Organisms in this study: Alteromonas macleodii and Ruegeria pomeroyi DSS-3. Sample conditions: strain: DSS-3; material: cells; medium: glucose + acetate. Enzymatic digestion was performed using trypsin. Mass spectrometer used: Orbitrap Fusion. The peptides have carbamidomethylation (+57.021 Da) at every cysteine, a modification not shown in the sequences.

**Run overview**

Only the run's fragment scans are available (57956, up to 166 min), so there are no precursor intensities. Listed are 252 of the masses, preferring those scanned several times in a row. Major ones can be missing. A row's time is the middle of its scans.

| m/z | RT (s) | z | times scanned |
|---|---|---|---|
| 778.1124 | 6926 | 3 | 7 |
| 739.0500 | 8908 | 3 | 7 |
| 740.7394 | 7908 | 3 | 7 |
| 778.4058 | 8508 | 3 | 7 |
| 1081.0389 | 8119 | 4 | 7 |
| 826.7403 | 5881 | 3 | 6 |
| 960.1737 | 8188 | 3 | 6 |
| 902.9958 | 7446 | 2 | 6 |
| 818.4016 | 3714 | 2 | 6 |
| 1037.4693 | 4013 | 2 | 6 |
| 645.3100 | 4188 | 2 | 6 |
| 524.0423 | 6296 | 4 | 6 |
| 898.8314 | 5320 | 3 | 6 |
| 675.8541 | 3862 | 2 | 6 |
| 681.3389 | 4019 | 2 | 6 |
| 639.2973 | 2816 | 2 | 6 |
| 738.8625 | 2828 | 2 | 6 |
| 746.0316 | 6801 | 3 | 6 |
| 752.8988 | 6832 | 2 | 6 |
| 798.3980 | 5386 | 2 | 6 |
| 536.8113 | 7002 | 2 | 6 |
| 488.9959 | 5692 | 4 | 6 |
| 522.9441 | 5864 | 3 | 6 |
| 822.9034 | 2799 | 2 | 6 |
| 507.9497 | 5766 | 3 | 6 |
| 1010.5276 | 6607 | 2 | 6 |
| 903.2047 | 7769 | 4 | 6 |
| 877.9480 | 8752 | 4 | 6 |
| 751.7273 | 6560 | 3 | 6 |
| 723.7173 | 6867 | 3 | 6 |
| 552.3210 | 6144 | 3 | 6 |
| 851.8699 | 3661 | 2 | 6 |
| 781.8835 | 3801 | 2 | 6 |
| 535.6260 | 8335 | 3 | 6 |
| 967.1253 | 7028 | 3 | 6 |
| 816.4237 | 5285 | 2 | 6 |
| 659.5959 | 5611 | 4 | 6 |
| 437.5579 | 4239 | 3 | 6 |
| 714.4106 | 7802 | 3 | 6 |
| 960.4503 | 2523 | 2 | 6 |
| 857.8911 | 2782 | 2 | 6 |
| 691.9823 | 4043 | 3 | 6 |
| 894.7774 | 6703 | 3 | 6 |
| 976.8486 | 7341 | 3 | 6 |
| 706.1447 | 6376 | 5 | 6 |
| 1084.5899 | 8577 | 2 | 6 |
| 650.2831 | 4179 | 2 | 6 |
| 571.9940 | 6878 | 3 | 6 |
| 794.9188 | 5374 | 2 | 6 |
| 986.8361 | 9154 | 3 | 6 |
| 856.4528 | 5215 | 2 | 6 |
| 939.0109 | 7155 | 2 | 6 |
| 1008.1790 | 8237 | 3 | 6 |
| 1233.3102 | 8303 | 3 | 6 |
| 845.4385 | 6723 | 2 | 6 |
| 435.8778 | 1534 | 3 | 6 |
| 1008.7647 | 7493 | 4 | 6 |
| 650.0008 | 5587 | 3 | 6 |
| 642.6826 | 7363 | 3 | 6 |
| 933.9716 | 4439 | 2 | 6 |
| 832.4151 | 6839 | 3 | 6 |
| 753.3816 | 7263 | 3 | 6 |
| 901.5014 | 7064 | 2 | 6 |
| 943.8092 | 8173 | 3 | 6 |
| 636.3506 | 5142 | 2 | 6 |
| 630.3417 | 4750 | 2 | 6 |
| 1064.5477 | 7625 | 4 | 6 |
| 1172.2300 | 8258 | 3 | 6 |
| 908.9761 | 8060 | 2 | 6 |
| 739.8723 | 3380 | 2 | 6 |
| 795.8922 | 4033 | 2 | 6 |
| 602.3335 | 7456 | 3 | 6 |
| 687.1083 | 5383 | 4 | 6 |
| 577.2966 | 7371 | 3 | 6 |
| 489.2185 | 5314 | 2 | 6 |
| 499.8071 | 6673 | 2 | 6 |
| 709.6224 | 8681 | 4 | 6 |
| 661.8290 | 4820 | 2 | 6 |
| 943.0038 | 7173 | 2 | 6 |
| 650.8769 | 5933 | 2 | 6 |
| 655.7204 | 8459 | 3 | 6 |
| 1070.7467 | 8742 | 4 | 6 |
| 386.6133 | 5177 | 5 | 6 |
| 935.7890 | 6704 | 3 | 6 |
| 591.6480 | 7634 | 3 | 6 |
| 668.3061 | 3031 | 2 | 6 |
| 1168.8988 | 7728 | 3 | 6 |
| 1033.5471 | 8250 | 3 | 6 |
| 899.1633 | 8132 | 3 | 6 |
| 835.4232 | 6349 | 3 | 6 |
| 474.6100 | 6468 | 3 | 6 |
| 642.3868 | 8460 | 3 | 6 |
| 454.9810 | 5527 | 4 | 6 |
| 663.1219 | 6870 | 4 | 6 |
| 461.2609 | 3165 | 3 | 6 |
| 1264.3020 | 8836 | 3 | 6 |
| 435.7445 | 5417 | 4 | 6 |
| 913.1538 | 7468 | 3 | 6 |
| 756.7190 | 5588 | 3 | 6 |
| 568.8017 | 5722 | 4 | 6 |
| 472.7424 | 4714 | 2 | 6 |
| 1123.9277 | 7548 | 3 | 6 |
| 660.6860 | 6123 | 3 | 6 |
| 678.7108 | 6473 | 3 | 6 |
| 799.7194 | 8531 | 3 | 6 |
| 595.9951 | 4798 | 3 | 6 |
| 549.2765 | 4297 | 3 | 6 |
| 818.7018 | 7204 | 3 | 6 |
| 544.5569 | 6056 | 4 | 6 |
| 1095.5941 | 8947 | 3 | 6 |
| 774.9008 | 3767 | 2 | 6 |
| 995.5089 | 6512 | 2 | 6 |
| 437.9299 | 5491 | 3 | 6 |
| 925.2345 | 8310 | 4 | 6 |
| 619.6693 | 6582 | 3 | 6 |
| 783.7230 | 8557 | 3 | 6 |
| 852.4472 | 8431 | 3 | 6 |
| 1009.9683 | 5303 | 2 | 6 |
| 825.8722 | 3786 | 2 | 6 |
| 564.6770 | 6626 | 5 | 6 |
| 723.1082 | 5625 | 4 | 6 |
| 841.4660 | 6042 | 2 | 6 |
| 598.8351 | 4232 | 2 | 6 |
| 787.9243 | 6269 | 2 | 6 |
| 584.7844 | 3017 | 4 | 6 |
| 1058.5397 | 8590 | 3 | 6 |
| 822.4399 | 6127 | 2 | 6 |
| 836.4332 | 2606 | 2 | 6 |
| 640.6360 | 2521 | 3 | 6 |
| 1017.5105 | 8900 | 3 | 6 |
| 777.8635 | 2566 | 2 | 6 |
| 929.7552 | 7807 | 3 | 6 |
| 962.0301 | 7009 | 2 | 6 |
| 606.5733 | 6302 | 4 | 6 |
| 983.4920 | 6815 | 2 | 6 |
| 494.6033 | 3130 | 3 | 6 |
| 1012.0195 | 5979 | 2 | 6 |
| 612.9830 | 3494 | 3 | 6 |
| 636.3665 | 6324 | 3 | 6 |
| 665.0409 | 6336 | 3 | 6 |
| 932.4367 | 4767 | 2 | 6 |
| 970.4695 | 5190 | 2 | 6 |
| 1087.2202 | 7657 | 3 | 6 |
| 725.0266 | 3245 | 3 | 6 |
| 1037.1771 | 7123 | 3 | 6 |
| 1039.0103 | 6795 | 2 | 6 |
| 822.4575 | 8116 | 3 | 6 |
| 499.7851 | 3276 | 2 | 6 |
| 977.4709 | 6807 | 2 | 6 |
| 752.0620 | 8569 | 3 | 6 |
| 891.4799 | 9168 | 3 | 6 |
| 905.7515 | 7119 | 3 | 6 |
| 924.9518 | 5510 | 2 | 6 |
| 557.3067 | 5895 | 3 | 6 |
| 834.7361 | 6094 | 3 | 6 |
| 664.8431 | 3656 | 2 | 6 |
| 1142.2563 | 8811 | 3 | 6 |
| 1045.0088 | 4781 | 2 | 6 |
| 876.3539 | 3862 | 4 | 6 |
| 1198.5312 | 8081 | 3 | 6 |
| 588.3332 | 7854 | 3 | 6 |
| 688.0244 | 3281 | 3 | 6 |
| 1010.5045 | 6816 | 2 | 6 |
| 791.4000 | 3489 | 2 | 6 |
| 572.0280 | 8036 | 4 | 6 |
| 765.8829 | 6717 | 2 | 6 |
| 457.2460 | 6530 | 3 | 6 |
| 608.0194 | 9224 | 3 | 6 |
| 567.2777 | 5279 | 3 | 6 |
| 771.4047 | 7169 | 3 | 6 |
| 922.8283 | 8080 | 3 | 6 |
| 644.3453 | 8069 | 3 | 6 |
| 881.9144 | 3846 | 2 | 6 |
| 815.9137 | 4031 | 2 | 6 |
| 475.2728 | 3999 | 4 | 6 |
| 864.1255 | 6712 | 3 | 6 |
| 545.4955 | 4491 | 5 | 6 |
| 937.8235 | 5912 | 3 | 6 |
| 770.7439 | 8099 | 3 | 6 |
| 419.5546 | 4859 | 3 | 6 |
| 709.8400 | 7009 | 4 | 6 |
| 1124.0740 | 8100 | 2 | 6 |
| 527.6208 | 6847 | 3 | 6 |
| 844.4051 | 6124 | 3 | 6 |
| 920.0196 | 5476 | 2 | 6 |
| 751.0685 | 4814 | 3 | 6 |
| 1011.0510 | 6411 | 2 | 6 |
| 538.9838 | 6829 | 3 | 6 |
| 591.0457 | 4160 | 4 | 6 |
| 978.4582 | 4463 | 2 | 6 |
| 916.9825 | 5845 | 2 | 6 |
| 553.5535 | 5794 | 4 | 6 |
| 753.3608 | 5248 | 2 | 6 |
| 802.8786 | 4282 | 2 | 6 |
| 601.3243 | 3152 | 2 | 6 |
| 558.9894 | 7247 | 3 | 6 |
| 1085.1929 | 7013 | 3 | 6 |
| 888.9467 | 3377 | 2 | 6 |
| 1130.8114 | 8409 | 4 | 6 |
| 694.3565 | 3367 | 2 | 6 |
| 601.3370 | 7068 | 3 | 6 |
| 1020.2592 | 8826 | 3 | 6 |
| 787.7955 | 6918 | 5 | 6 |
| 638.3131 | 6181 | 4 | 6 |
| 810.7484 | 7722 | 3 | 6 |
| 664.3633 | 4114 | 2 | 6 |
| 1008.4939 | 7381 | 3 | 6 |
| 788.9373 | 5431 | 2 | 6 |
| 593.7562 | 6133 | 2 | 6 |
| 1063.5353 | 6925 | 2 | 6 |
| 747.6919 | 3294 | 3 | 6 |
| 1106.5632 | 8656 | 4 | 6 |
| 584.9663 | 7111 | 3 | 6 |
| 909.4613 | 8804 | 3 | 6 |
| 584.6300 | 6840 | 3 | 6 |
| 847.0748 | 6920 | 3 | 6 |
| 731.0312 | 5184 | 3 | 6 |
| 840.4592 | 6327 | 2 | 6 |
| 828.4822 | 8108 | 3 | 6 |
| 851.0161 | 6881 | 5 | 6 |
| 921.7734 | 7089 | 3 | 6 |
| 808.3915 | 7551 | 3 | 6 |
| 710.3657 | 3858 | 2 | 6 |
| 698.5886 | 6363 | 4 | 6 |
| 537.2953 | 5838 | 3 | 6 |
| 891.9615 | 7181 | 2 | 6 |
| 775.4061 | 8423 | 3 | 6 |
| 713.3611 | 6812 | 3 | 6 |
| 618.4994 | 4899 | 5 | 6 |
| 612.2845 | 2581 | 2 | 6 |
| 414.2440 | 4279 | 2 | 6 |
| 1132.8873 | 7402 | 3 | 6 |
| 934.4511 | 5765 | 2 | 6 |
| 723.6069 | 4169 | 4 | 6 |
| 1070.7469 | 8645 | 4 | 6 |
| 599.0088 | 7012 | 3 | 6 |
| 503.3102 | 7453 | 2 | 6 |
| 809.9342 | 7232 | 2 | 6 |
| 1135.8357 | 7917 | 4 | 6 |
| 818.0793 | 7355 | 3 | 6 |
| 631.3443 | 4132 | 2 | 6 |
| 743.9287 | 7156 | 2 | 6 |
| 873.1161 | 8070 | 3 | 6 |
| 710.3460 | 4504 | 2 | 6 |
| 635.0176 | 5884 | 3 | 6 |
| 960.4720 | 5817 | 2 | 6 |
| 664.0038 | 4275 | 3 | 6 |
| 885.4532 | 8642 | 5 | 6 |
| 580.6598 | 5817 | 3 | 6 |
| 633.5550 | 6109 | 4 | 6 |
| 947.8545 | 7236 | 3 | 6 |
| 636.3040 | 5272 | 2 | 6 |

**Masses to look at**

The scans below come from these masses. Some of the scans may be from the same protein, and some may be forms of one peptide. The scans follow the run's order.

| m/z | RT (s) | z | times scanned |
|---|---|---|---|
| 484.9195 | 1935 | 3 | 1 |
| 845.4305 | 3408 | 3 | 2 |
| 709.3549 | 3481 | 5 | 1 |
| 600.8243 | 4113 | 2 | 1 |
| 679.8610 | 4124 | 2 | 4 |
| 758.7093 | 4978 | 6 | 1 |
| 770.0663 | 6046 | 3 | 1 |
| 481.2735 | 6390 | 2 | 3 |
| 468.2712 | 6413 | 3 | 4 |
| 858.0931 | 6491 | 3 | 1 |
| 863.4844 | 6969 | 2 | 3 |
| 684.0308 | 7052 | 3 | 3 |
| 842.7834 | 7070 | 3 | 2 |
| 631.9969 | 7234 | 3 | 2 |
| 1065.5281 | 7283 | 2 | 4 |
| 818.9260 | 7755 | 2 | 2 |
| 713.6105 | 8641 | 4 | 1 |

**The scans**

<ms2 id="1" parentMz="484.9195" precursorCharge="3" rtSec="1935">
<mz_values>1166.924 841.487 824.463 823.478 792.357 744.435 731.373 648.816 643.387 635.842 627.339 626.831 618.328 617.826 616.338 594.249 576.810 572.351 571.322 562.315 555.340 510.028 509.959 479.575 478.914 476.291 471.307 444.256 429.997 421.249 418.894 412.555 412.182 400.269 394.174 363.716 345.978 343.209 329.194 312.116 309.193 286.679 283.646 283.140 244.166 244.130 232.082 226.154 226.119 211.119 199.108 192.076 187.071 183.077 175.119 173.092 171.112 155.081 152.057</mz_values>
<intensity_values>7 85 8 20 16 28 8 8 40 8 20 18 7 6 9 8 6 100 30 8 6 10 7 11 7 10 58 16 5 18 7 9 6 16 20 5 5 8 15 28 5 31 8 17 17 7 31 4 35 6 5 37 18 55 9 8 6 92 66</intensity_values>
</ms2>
Ion assignments:
m/z 244.166: y2
m/z 400.269: y3
m/z 471.307: y4
m/z 572.351: y5
m/z 286.679: y5^2
m/z 643.387: y6
m/z 744.435: y7
m/z 841.487: y8
m/z 421.249: y8^2
m/z 571.322: y11^2
m/z 635.842: y12^2
m/z 183.077: b2
m/z 312.116: b3
m/z 226.154: y2-H2O
m/z 363.716: y7-H2O^2
m/z 823.478: y8-H2O
m/z 824.463: y8-NH3
m/z 476.291: y9-H2O^2
m/z 562.315: y11-H2O^2
m/z 626.831: y12-H2O^2
m/z 594.249: b6-H2O
m/z 792.357: b8-H2O
m/z 155.081: a2
m/z 478.914: p-H2O^3
m/z 171.112: internal PT-CO
m/z 173.092: internal TA
m/z 187.071: internal EG
m/z 199.108: internal PT
m/z 244.130: internal DK
m/z 329.194: internal TAR
Call: (-17.03)-QAEGDKPTATARPK - confident
Source protein: Chromosome partitioning protein parB (parB, Q5LWG0)

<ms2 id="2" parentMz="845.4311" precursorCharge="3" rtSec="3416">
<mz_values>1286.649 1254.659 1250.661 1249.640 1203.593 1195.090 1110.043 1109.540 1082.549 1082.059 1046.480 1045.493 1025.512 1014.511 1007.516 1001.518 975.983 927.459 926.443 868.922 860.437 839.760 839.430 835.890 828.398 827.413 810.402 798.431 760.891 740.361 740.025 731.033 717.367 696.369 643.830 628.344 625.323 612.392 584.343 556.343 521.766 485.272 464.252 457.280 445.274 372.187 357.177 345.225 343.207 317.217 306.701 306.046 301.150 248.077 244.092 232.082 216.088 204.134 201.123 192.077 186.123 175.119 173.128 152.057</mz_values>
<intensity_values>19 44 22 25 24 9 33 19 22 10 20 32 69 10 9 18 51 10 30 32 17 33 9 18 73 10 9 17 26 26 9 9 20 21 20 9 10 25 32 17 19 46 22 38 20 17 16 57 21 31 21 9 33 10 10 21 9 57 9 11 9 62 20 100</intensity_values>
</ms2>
Ion assignments:
m/z 204.134: y2
m/z 317.217: y3
m/z 445.274: y4
m/z 1001.518: y10
m/z 1254.659: y12
m/z 696.369: y13^2
m/z 760.891: y14^2
m/z 868.922: y16^2
m/z 926.443: y17^2
m/z 975.983: y18^2
m/z 1025.512: y19^2
m/z 1082.059: y20^2
m/z 1203.593: y23^2
m/z 186.123: b2
m/z 301.150: b3
m/z 372.187: b4
m/z 485.272: b5
m/z 584.343: b6
m/z 798.431: b8
m/z 1014.511: b10
m/z 1045.493: b20^2
m/z 1109.540: b21^2
m/z 1195.090: y23-NH3^2
m/z 556.343: a6
m/z 839.430: p-H2O^3
m/z 839.760: p-NH3^3
m/z 244.092: internal GDA
m/z 357.177: internal GDAI
m/z 1110.043: b21^2+i
Call: KGDAIVVDTDEHPRPGTTAEQLGK - confident
Source protein: Beta-ketoadipyl-CoA thiolase (SPO0758, Q5LVE4)

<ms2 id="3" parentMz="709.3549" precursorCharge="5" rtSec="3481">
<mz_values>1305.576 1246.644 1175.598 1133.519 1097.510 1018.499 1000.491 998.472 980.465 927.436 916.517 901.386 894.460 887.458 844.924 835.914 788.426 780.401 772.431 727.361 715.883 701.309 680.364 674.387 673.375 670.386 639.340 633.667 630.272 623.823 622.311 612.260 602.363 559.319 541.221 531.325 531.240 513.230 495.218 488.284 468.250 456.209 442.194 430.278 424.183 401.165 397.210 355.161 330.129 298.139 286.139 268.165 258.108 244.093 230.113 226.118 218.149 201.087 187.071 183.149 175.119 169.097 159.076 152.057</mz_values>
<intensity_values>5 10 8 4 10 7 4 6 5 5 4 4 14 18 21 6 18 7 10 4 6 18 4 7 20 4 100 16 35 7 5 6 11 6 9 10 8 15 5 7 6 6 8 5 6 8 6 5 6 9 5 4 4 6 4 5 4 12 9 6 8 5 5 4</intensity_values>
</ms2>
Ion assignments: no ion series assigned
Call: not identified
A peptide near this m/z would explain some peaks: LGDDMDVNAGAAAAK, charge 2, m/z 709.83; its peaks: y2 218.149, b3 286.139, b4 401.165, y6 488.284, y7 559.319, y9 772.431, y10 887.458, y11 1018.499, y12 1133.519, y14 1305.576

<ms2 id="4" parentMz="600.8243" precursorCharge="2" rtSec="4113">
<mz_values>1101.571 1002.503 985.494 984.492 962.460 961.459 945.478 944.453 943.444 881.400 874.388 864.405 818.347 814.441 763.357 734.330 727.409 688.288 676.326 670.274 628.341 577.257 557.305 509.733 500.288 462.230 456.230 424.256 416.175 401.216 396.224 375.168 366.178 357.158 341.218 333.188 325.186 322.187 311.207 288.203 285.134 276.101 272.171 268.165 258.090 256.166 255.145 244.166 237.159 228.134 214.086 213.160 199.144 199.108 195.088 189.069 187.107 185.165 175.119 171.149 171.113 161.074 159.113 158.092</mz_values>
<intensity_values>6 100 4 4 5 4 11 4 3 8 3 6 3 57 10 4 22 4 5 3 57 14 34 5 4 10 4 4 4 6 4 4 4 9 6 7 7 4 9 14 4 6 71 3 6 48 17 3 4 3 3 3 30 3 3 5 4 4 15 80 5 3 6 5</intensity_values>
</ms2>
Ion assignments:
m/z 175.119: y1
m/z 272.171: y2
m/z 401.216: y3
m/z 557.305: y5
m/z 628.341: y6
m/z 727.409: y7
m/z 814.441: y8
m/z 945.478: y9
m/z 1002.503: y10
m/z 1101.571: y11
m/z 199.144: b2
m/z 256.166: b3
m/z 158.092: y1-NH3
m/z 255.145: y2-NH3
m/z 984.492: y10-H2O
m/z 456.230: b5-H2O
m/z 171.149: a2
m/z 159.113: internal SV-CO
m/z 161.074: internal GM-CO
m/z 171.113: internal VA
m/z 187.107: internal SV
m/z 189.069: internal GM
m/z 228.134: internal VAG
m/z 258.090: internal GMS-H2O
m/z 276.101: internal GMS
m/z 375.168: internal VGMS
m/z 985.494: y10-H2O+i
Call: VVGMSVAGVEPR - confident
Source protein: Beta-ketoadipyl-CoA thiolase (SPO0758, Q5LVE4)
Looks chimeric with: MFHGQSFPTSVDETGR, charge 3, m/z 599.27; its peaks: y3 333.188, b3 416.175, y4 462.230, y5 577.257, y6 676.326, b6 688.288, y7 763.357, y8 864.405, y9 961.459

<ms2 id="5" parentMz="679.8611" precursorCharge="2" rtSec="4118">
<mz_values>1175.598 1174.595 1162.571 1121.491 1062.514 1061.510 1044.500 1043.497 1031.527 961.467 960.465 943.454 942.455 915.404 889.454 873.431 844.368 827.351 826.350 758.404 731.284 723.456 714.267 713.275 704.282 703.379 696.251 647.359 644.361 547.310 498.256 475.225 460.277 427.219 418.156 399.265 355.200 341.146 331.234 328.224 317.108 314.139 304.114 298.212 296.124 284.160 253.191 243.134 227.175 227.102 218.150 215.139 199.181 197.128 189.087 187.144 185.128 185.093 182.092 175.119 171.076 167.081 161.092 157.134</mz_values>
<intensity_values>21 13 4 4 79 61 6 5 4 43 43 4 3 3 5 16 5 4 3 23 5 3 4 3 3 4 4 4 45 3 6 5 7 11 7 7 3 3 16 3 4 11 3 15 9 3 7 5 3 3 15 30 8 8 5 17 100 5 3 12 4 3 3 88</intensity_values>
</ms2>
Ion assignments:
m/z 218.150: y2
m/z 331.234: y3
m/z 460.277: y4
m/z 547.310: y5
m/z 644.361: y6
m/z 758.404: y7
m/z 873.431: y8
m/z 960.465: y9
m/z 1061.510: y10
m/z 1174.595: y11
m/z 185.128: b2
m/z 298.212: b3
m/z 399.265: b4
m/z 942.455: y9-H2O
m/z 1043.497: y10-H2O
m/z 157.134: a2
m/z 161.092: internal TS-CO
m/z 167.081: internal PS-H2O
m/z 171.076: internal TS-H2O
m/z 185.093: internal PS
m/z 187.144: internal IT-CO
m/z 189.087: internal TS
m/z 197.128: internal IT-H2O
m/z 199.181: internal LI-CO
m/z 215.139: internal IT
m/z 227.175: internal LI
m/z 243.134: internal EL
m/z 304.114: internal TSD
m/z 317.108: internal SDN
m/z 328.224: internal LIT
m/z 418.156: internal TSDN
m/z 427.219: internal PSEL
m/z 498.256: internal PSELA
m/z 961.467: y9+i
m/z 1044.500: y10-H2O+i
m/z 1062.514: y10+i
Call: ALITSDNPSELAK - confident
Source protein: Chromosome partitioning protein parB (parB, Q5LWG0)

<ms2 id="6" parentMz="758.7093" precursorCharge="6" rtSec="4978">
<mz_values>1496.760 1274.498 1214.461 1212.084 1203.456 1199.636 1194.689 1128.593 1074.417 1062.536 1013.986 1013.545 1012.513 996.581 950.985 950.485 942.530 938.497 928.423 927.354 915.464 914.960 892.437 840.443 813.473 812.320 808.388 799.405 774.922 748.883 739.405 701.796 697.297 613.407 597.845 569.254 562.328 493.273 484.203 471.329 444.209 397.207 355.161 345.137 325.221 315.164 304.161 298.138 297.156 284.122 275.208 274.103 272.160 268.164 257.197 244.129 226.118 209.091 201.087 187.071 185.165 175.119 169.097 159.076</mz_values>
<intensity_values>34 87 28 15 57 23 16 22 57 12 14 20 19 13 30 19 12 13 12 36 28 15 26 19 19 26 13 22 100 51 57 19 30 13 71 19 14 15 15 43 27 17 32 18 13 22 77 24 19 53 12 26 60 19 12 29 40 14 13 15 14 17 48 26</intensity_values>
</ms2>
Ion assignments: no ion series assigned
Call: not identified

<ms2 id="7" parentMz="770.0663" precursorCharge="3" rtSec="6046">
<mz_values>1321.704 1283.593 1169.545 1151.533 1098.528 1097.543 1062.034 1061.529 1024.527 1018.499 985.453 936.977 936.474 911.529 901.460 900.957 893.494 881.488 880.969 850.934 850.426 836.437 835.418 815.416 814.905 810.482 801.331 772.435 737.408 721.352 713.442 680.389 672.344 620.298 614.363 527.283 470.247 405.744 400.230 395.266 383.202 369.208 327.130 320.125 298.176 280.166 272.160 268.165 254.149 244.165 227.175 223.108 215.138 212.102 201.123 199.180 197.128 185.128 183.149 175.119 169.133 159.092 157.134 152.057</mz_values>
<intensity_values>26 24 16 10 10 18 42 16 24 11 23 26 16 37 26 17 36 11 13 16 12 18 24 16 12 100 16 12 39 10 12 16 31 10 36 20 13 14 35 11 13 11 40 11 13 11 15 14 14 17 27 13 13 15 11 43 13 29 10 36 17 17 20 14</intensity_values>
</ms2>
Ion assignments:
m/z 175.119: y1
m/z 400.230: y3
m/z 614.363: y5
m/z 810.482: y7
m/z 405.744: y7^2
m/z 911.529: y8
m/z 835.418: b9
m/z 1283.593: b13
m/z 383.202: y3-NH3
m/z 280.166: internal TPV-H2O
m/z 298.176: internal TPV
m/z 320.125: internal FGD
m/z 159.092: immonium W
Call: WAAAHAAGVFGDEITPVTIPQR at M+1 - probable
Source protein: Beta-ketoadipyl-CoA thiolase (SPO0758, Q5LVE4)

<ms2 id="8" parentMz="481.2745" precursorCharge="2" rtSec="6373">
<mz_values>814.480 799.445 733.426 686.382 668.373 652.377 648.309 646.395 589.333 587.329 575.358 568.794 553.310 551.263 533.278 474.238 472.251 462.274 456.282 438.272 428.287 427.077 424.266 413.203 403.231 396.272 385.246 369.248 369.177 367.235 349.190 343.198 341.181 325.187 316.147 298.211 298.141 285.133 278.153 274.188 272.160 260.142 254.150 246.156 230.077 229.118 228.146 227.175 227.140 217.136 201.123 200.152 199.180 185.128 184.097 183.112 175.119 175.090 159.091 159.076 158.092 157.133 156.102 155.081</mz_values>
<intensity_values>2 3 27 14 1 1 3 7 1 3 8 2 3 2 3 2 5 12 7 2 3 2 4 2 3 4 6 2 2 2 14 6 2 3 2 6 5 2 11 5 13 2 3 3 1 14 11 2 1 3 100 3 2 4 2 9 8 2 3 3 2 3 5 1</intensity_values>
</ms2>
Ion assignments:
m/z 278.153: y2
m/z 349.190: y3
m/z 462.274: y4
m/z 575.358: y5
m/z 646.395: y6
m/z 733.426: y7
m/z 229.118: b2
m/z 316.147: b3
m/z 260.142: y2-H2O
m/z 298.141: b3-H2O
m/z 369.177: b4-H2O
m/z 201.123: a2
m/z 157.133: internal AI-CO
m/z 159.076: internal SA
m/z 185.128: internal AI
m/z 199.180: internal IL-CO
m/z 227.175: internal IL
m/z 254.150: internal LSA-H2O
m/z 272.160: internal LSA
m/z 298.211: internal AIL
m/z 369.248: internal AILA
m/z 385.246: internal LSAI
Call: DLSAILAMK - confident
Source protein: Chromosome partitioning protein parB (parB, Q5LWG0)

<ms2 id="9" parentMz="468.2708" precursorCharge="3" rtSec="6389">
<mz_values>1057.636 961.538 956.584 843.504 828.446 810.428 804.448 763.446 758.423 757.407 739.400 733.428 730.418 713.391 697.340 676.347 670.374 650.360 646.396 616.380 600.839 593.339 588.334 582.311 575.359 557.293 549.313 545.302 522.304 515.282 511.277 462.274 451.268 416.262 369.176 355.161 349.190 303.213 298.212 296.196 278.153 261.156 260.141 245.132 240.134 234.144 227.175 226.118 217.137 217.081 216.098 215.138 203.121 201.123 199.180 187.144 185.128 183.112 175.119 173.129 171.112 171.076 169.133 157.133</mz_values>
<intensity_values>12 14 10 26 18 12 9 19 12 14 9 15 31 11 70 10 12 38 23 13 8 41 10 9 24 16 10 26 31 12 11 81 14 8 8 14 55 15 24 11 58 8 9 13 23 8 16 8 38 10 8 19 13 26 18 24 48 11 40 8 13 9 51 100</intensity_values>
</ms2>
Against scan 8, the neutral mass is about 441.26 Da heavier. Shared peaks include scan 8's y2, y3, y4, y5, y6 and y7. Shifted by that mass: scan 8's b2 to 670.374 (b6 here), b3 to 757.407 (b7 here).
Ion assignments:
m/z 278.153: y2
m/z 349.190: y3
m/z 462.274: y4
m/z 575.359: y5
m/z 646.396: y6
m/z 733.428: y7
m/z 961.538: y9
m/z 185.128: b2
m/z 557.293: b5
m/z 670.374: b6
m/z 757.407: b7
m/z 828.446: b8
m/z 260.141: y2-H2O
m/z 600.839: y11-H2O^2
m/z 739.400: b7-H2O
m/z 810.428: b8-H2O
m/z 157.133: a2
m/z 298.212: internal AIL
Call: ALEKDLSAILAMK - confident
Source protein: Chromosome partitioning protein parB (parB, Q5LWG0)

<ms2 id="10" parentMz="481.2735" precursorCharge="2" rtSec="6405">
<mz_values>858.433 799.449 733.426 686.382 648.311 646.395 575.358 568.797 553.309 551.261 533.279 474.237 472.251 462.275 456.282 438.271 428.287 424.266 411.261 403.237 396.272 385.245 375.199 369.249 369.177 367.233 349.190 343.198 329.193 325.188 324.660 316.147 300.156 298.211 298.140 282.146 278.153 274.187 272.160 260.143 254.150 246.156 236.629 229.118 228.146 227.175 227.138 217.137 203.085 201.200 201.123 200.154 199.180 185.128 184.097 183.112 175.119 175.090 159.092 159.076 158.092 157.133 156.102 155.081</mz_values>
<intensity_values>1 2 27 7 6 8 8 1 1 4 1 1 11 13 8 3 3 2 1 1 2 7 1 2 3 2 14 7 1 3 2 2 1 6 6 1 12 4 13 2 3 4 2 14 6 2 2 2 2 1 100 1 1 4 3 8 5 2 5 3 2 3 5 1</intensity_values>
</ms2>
The same precursor as scan 8. Recurring here: scan 8's b2, b3, y2, y3, y4, y5, y6 and y7.
Ion assignments:
m/z 278.153: y2
m/z 349.190: y3
m/z 462.275: y4
m/z 575.358: y5
m/z 646.395: y6
m/z 733.426: y7
m/z 229.118: b2
m/z 316.147: b3
m/z 260.143: y2-H2O
m/z 298.140: b3-H2O
m/z 369.177: b4-H2O
m/z 201.123: a2
m/z 157.133: internal AI-CO
m/z 159.076: internal SA
m/z 175.090: internal AM-CO
m/z 185.128: internal AI
m/z 199.180: internal IL-CO
m/z 203.085: internal AM
m/z 227.175: internal IL
m/z 254.150: internal LSA-H2O
m/z 272.160: internal LSA
m/z 298.211: internal AIL
m/z 369.249: internal AILA
m/z 385.245: internal LSAI
Call: DLSAILAMK - confident
Source protein: Chromosome partitioning protein parB (parB, Q5LWG0)
Looks chimeric with: RAPVEVFHEALDNIKPSVEVR, charge 5, m/z 481.87; its peaks: y1 175.119, b2 228.146, y2 274.187, b4 424.266, b5 553.309, y6 686.382, b7 799.449

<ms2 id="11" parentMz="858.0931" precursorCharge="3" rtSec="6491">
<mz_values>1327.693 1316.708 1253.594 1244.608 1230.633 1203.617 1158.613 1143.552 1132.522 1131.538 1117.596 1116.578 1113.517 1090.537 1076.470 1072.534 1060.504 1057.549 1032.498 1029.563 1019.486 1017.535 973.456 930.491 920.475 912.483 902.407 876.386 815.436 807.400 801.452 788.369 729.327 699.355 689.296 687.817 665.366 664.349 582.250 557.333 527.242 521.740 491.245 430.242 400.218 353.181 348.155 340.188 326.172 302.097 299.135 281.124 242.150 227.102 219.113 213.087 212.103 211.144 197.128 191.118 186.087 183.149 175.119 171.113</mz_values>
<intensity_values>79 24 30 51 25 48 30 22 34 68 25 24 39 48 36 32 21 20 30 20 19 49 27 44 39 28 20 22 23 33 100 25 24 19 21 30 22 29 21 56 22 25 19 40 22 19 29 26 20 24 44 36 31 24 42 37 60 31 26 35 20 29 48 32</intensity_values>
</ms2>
Ion assignments: no ion series assigned
Call: unidentified
A peptide near this m/z would explain some peaks: FQEHFVNASAIPNSVEPFPELAK, charge 3, m/z 857.77; its peaks: y5 557.333, b6 788.369, y7 801.452, y8 930.491, b8 973.456, y9 1029.563, y11 1230.633, b11 1244.608, y12 1327.693

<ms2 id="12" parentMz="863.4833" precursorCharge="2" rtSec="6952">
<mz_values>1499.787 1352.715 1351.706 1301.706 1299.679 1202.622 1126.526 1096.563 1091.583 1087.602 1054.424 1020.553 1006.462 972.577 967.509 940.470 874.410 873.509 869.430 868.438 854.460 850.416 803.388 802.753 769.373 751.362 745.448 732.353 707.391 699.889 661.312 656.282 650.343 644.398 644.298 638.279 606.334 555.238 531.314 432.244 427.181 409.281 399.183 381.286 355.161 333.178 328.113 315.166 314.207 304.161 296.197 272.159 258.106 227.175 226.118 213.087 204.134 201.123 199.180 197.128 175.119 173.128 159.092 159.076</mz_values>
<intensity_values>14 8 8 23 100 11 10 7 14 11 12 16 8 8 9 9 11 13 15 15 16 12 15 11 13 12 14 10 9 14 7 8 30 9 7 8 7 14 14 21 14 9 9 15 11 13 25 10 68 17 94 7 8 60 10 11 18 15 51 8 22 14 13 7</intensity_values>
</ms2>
Ion assignments:
m/z 204.134: y2
m/z 333.178: y3
m/z 432.244: y4
m/z 531.314: y5
m/z 644.398: y6
m/z 745.448: y7
m/z 873.509: y8
m/z 972.577: y9
m/z 1087.602: y10
m/z 1202.622: y11
m/z 1299.679: y12
m/z 650.343: y12^2
m/z 1499.787: y14
m/z 227.175: b2
m/z 314.207: b3
m/z 315.166: y3-H2O
m/z 296.197: b3-H2O
m/z 409.281: b4-H2O
m/z 199.180: a2
m/z 173.128: internal LS-CO
m/z 201.123: internal LS
m/z 213.087: internal PD
m/z 328.113: internal PDD
m/z 427.181: internal PDDV
m/z 555.238: internal PDDVQ
Call: LLSLPDDVQTLVVEGK - confident
Source protein: Chromosome partitioning protein parB (parB, Q5LWG0)

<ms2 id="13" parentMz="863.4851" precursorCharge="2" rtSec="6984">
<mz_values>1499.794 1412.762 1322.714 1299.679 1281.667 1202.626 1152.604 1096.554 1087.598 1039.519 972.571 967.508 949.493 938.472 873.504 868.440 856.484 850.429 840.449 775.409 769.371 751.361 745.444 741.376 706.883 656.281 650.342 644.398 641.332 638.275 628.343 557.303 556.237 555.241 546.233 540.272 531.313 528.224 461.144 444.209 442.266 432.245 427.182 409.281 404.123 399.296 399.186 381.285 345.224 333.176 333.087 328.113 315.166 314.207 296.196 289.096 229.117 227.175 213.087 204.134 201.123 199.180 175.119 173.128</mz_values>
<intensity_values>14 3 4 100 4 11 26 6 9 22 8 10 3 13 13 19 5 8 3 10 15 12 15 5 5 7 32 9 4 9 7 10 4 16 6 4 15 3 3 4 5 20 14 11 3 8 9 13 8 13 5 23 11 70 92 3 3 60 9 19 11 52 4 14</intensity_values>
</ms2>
The same precursor as scan 12. The peaks in common include scan 12's y7, y8, y9, y10, y11, y12, y12^2 and y14.
Ion assignments:
m/z 204.134: y2
m/z 333.176: y3
m/z 432.245: y4
m/z 531.313: y5
m/z 644.398: y6
m/z 745.444: y7
m/z 873.504: y8
m/z 972.571: y9
m/z 1087.598: y10
m/z 1202.626: y11
m/z 1299.679: y12
m/z 650.342: y12^2
m/z 1412.762: y13
m/z 706.883: y13^2
m/z 1499.794: y14
m/z 227.175: b2
m/z 314.207: b3
m/z 315.166: y3-H2O
m/z 856.484: y8-NH3
m/z 1281.667: y12-H2O
m/z 641.332: y12-H2O^2
m/z 296.196: b3-H2O
m/z 409.281: b4-H2O
m/z 199.180: a2
m/z 173.128: internal LS-CO
m/z 201.123: internal LS
m/z 213.087: internal PD
m/z 229.117: internal VE
m/z 328.113: internal PDD
m/z 427.182: internal PDDV
m/z 442.266: internal VQTL
m/z 444.209: internal DVQT
m/z 555.241: internal PDDVQ
Call: LLSLPDDVQTLVVEGK - confident
Source protein: Chromosome partitioning protein parB (parB, Q5LWG0)
Looks chimeric with: AGCDGILTYFAPDVAR, charge 2, m/z 863.42; its peaks: y1 175.119, b3 289.096, y3 345.224, b4 404.123, b5 461.144, y5 557.303, y6 628.343, y7 775.409, y8 938.472, y9 1039.519, y10 1152.604, y12 1322.714

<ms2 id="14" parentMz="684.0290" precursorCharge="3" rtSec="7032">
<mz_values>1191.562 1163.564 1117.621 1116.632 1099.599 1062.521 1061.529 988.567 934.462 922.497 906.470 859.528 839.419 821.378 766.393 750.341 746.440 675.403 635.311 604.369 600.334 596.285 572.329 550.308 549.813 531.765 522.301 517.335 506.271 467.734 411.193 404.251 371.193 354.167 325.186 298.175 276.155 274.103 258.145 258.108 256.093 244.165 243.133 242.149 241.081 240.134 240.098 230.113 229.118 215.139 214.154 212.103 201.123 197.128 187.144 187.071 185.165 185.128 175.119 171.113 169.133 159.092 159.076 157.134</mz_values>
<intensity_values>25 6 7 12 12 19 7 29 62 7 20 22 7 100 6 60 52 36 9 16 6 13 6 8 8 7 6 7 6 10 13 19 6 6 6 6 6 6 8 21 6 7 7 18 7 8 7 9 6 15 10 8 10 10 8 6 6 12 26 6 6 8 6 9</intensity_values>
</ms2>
Ion assignments:
m/z 276.155: y2
m/z 404.251: y3
m/z 517.335: y4
m/z 604.369: y5
m/z 675.403: y6
m/z 746.440: y7
m/z 859.528: y8
m/z 988.567: y9
m/z 1116.632: y10
m/z 506.271: b4
m/z 635.311: b5
m/z 750.341: b6
m/z 821.378: b7
m/z 411.193: b7^2
m/z 934.462: b8
m/z 467.734: b8^2
m/z 1062.521: b9
m/z 531.765: b9^2
m/z 1191.562: b10
m/z 596.285: b10^2
m/z 258.145: y2-H2O
m/z 1099.599: y10-NH3
m/z 549.813: y10-H2O^2
m/z 550.308: y10-NH3^2
m/z 906.470: a8
m/z 1163.564: a10
m/z 157.134: internal AL-CO
m/z 159.076: internal AS
m/z 185.128: internal AL
m/z 187.071: internal DA
m/z 201.123: internal SI
m/z 212.103: internal AAS-H2O
m/z 214.154: internal LQ-CO
m/z 215.139: internal EL-CO
m/z 230.113: internal AAS
m/z 240.098: internal QE-H2O
m/z 242.149: internal LQ
m/z 243.133: internal EL
m/z 258.108: internal QE
m/z 371.193: internal LQE
Call: RTFTEDALQELAASIKEK - confident
Source protein: Chromosome partitioning protein parB (parB, Q5LWG0)

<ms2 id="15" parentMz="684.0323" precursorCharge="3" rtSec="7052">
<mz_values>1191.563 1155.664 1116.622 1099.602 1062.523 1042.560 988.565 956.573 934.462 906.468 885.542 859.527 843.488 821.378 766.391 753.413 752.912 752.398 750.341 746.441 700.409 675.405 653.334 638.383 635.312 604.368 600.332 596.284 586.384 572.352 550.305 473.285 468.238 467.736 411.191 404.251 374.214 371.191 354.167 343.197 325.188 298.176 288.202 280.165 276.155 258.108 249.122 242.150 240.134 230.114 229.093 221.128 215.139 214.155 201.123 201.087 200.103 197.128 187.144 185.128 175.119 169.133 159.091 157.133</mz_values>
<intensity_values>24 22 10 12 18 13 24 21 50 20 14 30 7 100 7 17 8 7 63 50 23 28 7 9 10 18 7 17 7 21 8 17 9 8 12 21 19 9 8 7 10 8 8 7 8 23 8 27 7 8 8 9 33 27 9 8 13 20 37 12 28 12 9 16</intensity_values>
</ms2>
Same precursor as scan 14 and at about the same time. Shared peaks include that scan's y2, y3, y5, y6, y7, y8, y9 and y10.
Ion assignments:
m/z 276.155: y2
m/z 404.251: y3
m/z 604.368: y5
m/z 675.405: y6
m/z 746.441: y7
m/z 859.527: y8
m/z 988.565: y9
m/z 1116.622: y10
m/z 635.312: b5
m/z 750.341: b6
m/z 821.378: b7
m/z 411.191: b7^2
m/z 934.462: b8
m/z 467.736: b8^2
m/z 1062.523: b9
m/z 1191.563: b10
m/z 596.284: b10^2
m/z 1099.602: y10-NH3
m/z 550.305: y10-NH3^2
m/z 906.468: a8
m/z 157.133: internal AL-CO
m/z 185.128: internal AL
m/z 201.123: internal SI
m/z 214.155: internal LQ-CO
m/z 221.128: internal TF-CO
m/z 230.114: internal AAS
m/z 242.150: internal LQ
m/z 249.122: internal TF
m/z 258.108: internal QE
m/z 343.197: internal LAAS
m/z 371.191: internal LQE
m/z 468.238: b8^2+i
Call: RTFTEDALQELAASIKEK - confident
Source protein: Chromosome partitioning protein parB (parB, Q5LWG0)

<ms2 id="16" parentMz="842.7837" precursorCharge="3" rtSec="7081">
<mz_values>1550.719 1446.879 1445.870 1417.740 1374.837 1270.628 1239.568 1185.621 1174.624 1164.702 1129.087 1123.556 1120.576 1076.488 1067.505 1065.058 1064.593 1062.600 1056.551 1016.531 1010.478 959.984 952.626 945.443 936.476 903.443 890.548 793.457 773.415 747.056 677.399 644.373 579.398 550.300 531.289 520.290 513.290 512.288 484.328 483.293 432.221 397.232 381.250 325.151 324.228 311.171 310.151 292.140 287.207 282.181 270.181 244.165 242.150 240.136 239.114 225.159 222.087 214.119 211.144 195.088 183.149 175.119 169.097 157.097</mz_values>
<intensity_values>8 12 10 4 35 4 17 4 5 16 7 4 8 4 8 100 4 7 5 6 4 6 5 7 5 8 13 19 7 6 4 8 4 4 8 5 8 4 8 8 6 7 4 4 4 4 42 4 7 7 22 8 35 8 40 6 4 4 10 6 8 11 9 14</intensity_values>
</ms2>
Ion assignments:
m/z 175.119: y1
m/z 432.221: y4
m/z 531.289: y5
m/z 644.373: y6
m/z 773.415: y7
m/z 936.476: y8
m/z 1239.568: y11
m/z 1550.719: y14
m/z 903.443: y16^2
m/z 959.984: y17^2
m/z 1016.531: y18^2
m/z 1065.058: y19^2
m/z 1129.087: y20^2
m/z 1185.621: y21^2
m/z 157.097: b2
m/z 270.181: b3
m/z 1056.551: y19-NH3^2
m/z 1120.576: y20-NH3^2
m/z 324.228: internal PLI
m/z 579.398: internal PLIVR
Call: GVLQPLIVRPVDGDMYEIVAGER - confident
Source protein: Chromosome partitioning protein parB (parB, Q5LWG0)

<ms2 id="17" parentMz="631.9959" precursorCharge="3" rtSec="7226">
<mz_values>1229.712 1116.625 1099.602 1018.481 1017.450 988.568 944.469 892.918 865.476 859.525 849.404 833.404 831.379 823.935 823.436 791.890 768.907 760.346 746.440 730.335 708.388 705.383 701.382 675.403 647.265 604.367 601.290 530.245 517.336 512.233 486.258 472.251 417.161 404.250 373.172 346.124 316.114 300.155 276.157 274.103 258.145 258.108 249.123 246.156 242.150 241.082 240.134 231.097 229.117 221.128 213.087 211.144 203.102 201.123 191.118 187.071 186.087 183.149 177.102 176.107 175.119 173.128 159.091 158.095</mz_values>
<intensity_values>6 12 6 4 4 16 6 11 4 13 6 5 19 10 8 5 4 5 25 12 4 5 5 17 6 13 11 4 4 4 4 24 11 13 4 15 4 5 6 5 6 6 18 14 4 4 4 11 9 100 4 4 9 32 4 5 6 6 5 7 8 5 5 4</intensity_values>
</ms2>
Against scan 14, the neutral mass is about 156.10 Da lighter. Shared peaks include that scan's y3, y4, y5, y6, y7, y8, y9 and y10.
Ion assignments:
m/z 276.157: y2
m/z 404.250: y3
m/z 517.336: y4
m/z 604.367: y5
m/z 675.403: y6
m/z 746.440: y7
m/z 859.525: y8
m/z 988.568: y9
m/z 1116.625: y10
m/z 1229.712: y11
m/z 708.388: y13^2
m/z 823.436: y15^2
m/z 249.123: b2
m/z 258.145: y2-H2O
m/z 1099.602: y10-NH3
m/z 647.265: b6-H2O
m/z 760.346: b7-H2O
m/z 1017.450: b9-H2O
m/z 221.128: a2
m/z 173.128: internal SI-CO
m/z 187.071: internal DA
m/z 201.123: internal SI
m/z 203.102: internal TE-CO
m/z 213.087: internal TE-H2O
m/z 231.097: internal TE
m/z 242.150: internal LQ
m/z 258.108: internal QE
m/z 300.155: internal DAL
m/z 316.114: internal EDA
m/z 346.124: internal TED
m/z 417.161: internal TEDA
m/z 823.935: y15^2+i
Call: TFTEDALQELAASIKEK - confident
Source protein: Chromosome partitioning protein parB (parB, Q5LWG0)

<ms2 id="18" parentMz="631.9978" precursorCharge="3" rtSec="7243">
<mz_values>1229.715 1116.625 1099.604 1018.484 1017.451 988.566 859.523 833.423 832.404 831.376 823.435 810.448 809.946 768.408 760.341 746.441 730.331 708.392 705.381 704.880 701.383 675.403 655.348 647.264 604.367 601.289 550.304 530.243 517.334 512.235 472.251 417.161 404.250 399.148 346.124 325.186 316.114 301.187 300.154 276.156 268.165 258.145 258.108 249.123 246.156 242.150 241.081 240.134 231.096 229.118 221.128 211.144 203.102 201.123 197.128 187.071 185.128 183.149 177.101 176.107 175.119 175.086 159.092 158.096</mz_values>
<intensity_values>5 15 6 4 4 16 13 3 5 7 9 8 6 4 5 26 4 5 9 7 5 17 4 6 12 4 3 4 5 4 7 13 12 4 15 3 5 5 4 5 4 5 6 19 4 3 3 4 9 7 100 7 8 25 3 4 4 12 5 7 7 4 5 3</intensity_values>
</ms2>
Same precursor as scan 17 and at about the same time. The peaks in common include that scan's y6, y7, y8, y9, y10, y11, y13^2 and y15^2.
Ion assignments:
m/z 276.156: y2
m/z 404.250: y3
m/z 517.334: y4
m/z 604.367: y5
m/z 675.403: y6
m/z 746.441: y7
m/z 859.523: y8
m/z 988.566: y9
m/z 1116.625: y10
m/z 1229.715: y11
m/z 708.392: y13^2
m/z 823.435: y15^2
m/z 249.123: b2
m/z 258.145: y2-H2O
m/z 1099.604: y10-NH3
m/z 550.304: y10-NH3^2
m/z 647.264: b6-H2O
m/z 1017.451: b9-H2O
m/z 221.128: a2
m/z 185.128: internal AL
m/z 187.071: internal DA
m/z 201.123: internal SI
m/z 203.102: internal TE-CO
m/z 231.096: internal TE
m/z 242.150: internal LQ
m/z 258.108: internal QE
m/z 300.154: internal DAL
m/z 316.114: internal EDA
m/z 346.124: internal TED
m/z 417.161: internal TEDA
Call: TFTEDALQELAASIKEK - confident
Source protein: Chromosome partitioning protein parB (parB, Q5LWG0)

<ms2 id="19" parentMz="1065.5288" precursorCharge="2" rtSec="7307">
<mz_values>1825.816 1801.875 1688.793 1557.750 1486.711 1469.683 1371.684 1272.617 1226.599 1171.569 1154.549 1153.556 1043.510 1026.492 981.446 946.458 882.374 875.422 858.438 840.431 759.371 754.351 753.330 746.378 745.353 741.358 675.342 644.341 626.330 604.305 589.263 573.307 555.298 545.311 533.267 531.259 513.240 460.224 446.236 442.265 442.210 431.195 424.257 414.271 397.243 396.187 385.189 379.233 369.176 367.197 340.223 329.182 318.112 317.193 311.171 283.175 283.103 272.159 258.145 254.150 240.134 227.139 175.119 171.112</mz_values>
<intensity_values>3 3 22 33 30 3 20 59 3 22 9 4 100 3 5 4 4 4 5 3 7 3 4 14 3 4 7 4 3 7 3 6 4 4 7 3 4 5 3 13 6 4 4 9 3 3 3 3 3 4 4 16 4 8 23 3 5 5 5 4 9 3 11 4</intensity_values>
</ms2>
Ion assignments:
m/z 175.119: y1
m/z 317.193: y3
m/z 446.236: y4
m/z 533.267: y5
m/z 604.305: y6
m/z 675.342: y7
m/z 746.378: y8
m/z 875.422: y9
m/z 946.458: y10
m/z 1043.510: y11
m/z 1171.569: y12
m/z 1272.617: y13
m/z 1371.684: y14
m/z 1486.711: y15
m/z 1557.750: y16
m/z 1688.793: y17
m/z 1801.875: y18
m/z 171.112: b2
m/z 258.145: b3
m/z 329.182: b4
m/z 442.265: b5
m/z 573.307: b6
m/z 644.341: b7
m/z 759.371: b8
m/z 858.438: b9
m/z 1026.492: y11-NH3
m/z 1153.556: y12-H2O
m/z 1154.549: y12-NH3
m/z 1469.683: y15-NH3
m/z 240.134: b3-H2O
m/z 311.171: b4-H2O
m/z 424.257: b5-H2O
m/z 555.298: b6-H2O
m/z 626.330: b7-H2O
m/z 741.358: b8-H2O
m/z 840.431: b9-H2O
m/z 414.271: a5
m/z 545.311: a6
m/z 254.150: internal LSA-H2O
m/z 272.159: internal LSA
m/z 318.112: internal MAD
m/z 369.176: internal PAEA
m/z 431.195: internal LMAD
Call: GLSALMADVTQPAEAAASEAAR - confident
Source protein: Chromosome partitioning protein parB (parB, Q5LWG0)

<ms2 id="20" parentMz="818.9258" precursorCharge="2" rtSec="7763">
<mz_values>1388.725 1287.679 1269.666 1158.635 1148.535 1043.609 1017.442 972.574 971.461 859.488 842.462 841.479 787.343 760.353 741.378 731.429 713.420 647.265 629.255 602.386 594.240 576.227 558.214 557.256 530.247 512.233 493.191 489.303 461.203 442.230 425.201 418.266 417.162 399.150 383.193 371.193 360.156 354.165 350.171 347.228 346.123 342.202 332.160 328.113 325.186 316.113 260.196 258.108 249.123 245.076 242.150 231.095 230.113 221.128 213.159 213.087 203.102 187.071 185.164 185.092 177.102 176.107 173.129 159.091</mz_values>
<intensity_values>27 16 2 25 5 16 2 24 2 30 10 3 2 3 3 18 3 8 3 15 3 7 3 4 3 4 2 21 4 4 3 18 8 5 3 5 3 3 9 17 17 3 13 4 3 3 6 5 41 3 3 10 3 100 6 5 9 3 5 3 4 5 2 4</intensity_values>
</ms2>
Against scan 17, this peptide measures about 257.13 Da lighter. Shared peaks include that scan's b2. Moved by the same mass: that scan's y5 to 347.228 (y3 here), y6 to 418.266 (y4 here), y7 to 489.303 (y5 here), y8 to 602.386 (y6 here), y9 to 731.429 (y7 here).
Ion assignments:
m/z 260.196: y2
m/z 347.228: y3
m/z 418.266: y4
m/z 489.303: y5
m/z 602.386: y6
m/z 731.429: y7
m/z 859.488: y8
m/z 972.574: y9
m/z 1043.609: y10
m/z 1158.635: y11
m/z 1287.679: y12
m/z 1388.725: y13
m/z 249.123: b2
m/z 350.171: b3
m/z 594.240: b5
m/z 1148.535: b10
m/z 713.420: y7-H2O
m/z 841.479: y8-H2O
m/z 842.462: y8-NH3
m/z 1269.666: y12-H2O
m/z 332.160: b3-H2O
m/z 461.203: b4-H2O
m/z 576.227: b5-H2O
m/z 647.265: b6-H2O
m/z 760.353: b7-H2O
m/z 1017.442: b9-H2O
m/z 221.128: a2
m/z 187.071: internal DA
m/z 203.102: internal TE-CO
m/z 213.087: internal TE-H2O
m/z 230.113: internal AAS
m/z 231.095: internal TE
m/z 242.150: internal LQ
m/z 245.076: internal ED
m/z 258.108: internal QE
m/z 316.113: internal EDA
m/z 328.113: internal TED-H2O
m/z 346.123: internal TED
m/z 371.193: internal LQE
m/z 417.162: internal TEDA
m/z 442.230: internal ALQE
m/z 493.191: internal FTED
Call: TFTEDALQELAASIK - confident
Source protein: Chromosome partitioning protein parB (parB, Q5LWG0)

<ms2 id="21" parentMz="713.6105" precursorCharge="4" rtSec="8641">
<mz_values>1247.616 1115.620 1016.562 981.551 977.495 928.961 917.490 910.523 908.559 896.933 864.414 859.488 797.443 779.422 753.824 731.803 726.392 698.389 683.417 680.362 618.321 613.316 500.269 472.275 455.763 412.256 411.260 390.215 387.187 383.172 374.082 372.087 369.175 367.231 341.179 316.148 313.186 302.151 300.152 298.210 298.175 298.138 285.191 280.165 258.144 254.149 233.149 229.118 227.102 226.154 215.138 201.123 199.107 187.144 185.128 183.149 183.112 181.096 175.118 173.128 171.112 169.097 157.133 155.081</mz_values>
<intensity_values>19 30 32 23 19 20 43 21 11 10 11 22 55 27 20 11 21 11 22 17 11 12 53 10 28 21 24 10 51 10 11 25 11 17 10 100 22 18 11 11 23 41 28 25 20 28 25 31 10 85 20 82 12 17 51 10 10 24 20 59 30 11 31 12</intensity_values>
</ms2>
Ion assignments:
m/z 175.118: y1
m/z 390.215: y4
m/z 185.128: b2
m/z 412.256: b5
m/z 1247.616: y26-NH3^2
m/z 157.133: a2
Call: ALGVADDAPHVNPNGGAIAIGHPLGM(+15.99)SGAR - possible
Source protein: Beta-ketoadipyl-CoA thiolase (SPO0758, Q5LVE4), if the peptide is right

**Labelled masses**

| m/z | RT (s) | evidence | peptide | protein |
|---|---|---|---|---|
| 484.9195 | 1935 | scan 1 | (-17.03)-QAEGDKPTATARPK | parB |
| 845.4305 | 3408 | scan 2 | KGDAIVVDTDEHPRPGTTAEQLGK | Beta-ketoadipyl-CoA thiolase (Q5LVE4) |
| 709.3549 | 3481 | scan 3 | not assigned | - |
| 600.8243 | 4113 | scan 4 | VVGMSVAGVEPR | Beta-ketoadipyl-CoA thiolase (Q5LVE4) |
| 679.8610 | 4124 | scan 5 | ALITSDNPSELAK | parB |
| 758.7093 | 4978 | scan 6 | not assigned | - |
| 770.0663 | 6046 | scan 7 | WAAAHAAGVFGDEITPVTIPQR at M+1 | Beta-ketoadipyl-CoA thiolase (Q5LVE4) |
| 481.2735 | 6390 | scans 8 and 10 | DLSAILAMK | parB |
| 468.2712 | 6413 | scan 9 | ALEKDLSAILAMK | parB |
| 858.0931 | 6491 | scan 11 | not assigned | - |
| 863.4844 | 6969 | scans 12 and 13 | LLSLPDDVQTLVVEGK | parB |
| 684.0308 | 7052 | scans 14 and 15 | RTFTEDALQELAASIKEK | parB |
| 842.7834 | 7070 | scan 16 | GVLQPLIVRPVDGDMYEIVAGER | parB |
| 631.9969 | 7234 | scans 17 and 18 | TFTEDALQELAASIKEK | parB |
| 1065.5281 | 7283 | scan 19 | GLSALMADVTQPAEAAASEAAR | parB |
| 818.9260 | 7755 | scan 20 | TFTEDALQELAASIK | parB |
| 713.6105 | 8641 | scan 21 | ALGVADDAPHVNPNGGAIAIGHPLGM(+15.99)SGAR (uncertain) | Beta-ketoadipyl-CoA thiolase (Q5LVE4), if the peptide is right |

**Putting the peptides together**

- Scans 1, 5, 8, 9, 10, 12, 13, 14, 15, 16, 17, 18, 19 and 20: 10 peptides of Chromosome partitioning protein parB (parB, Q5LWG0). These scans cover residues 12-33, 53-93, 172-187, 195-207, 226-239 and 251-263 of its 296 residues.
- Scans 2, 4 and 7: 3 peptides of Beta-ketoadipyl-CoA thiolase (SPO0758, Q5LVE4). These scans cover residues 191-236 and 281-292 of its 400 residues. Scan 21 may belong here too.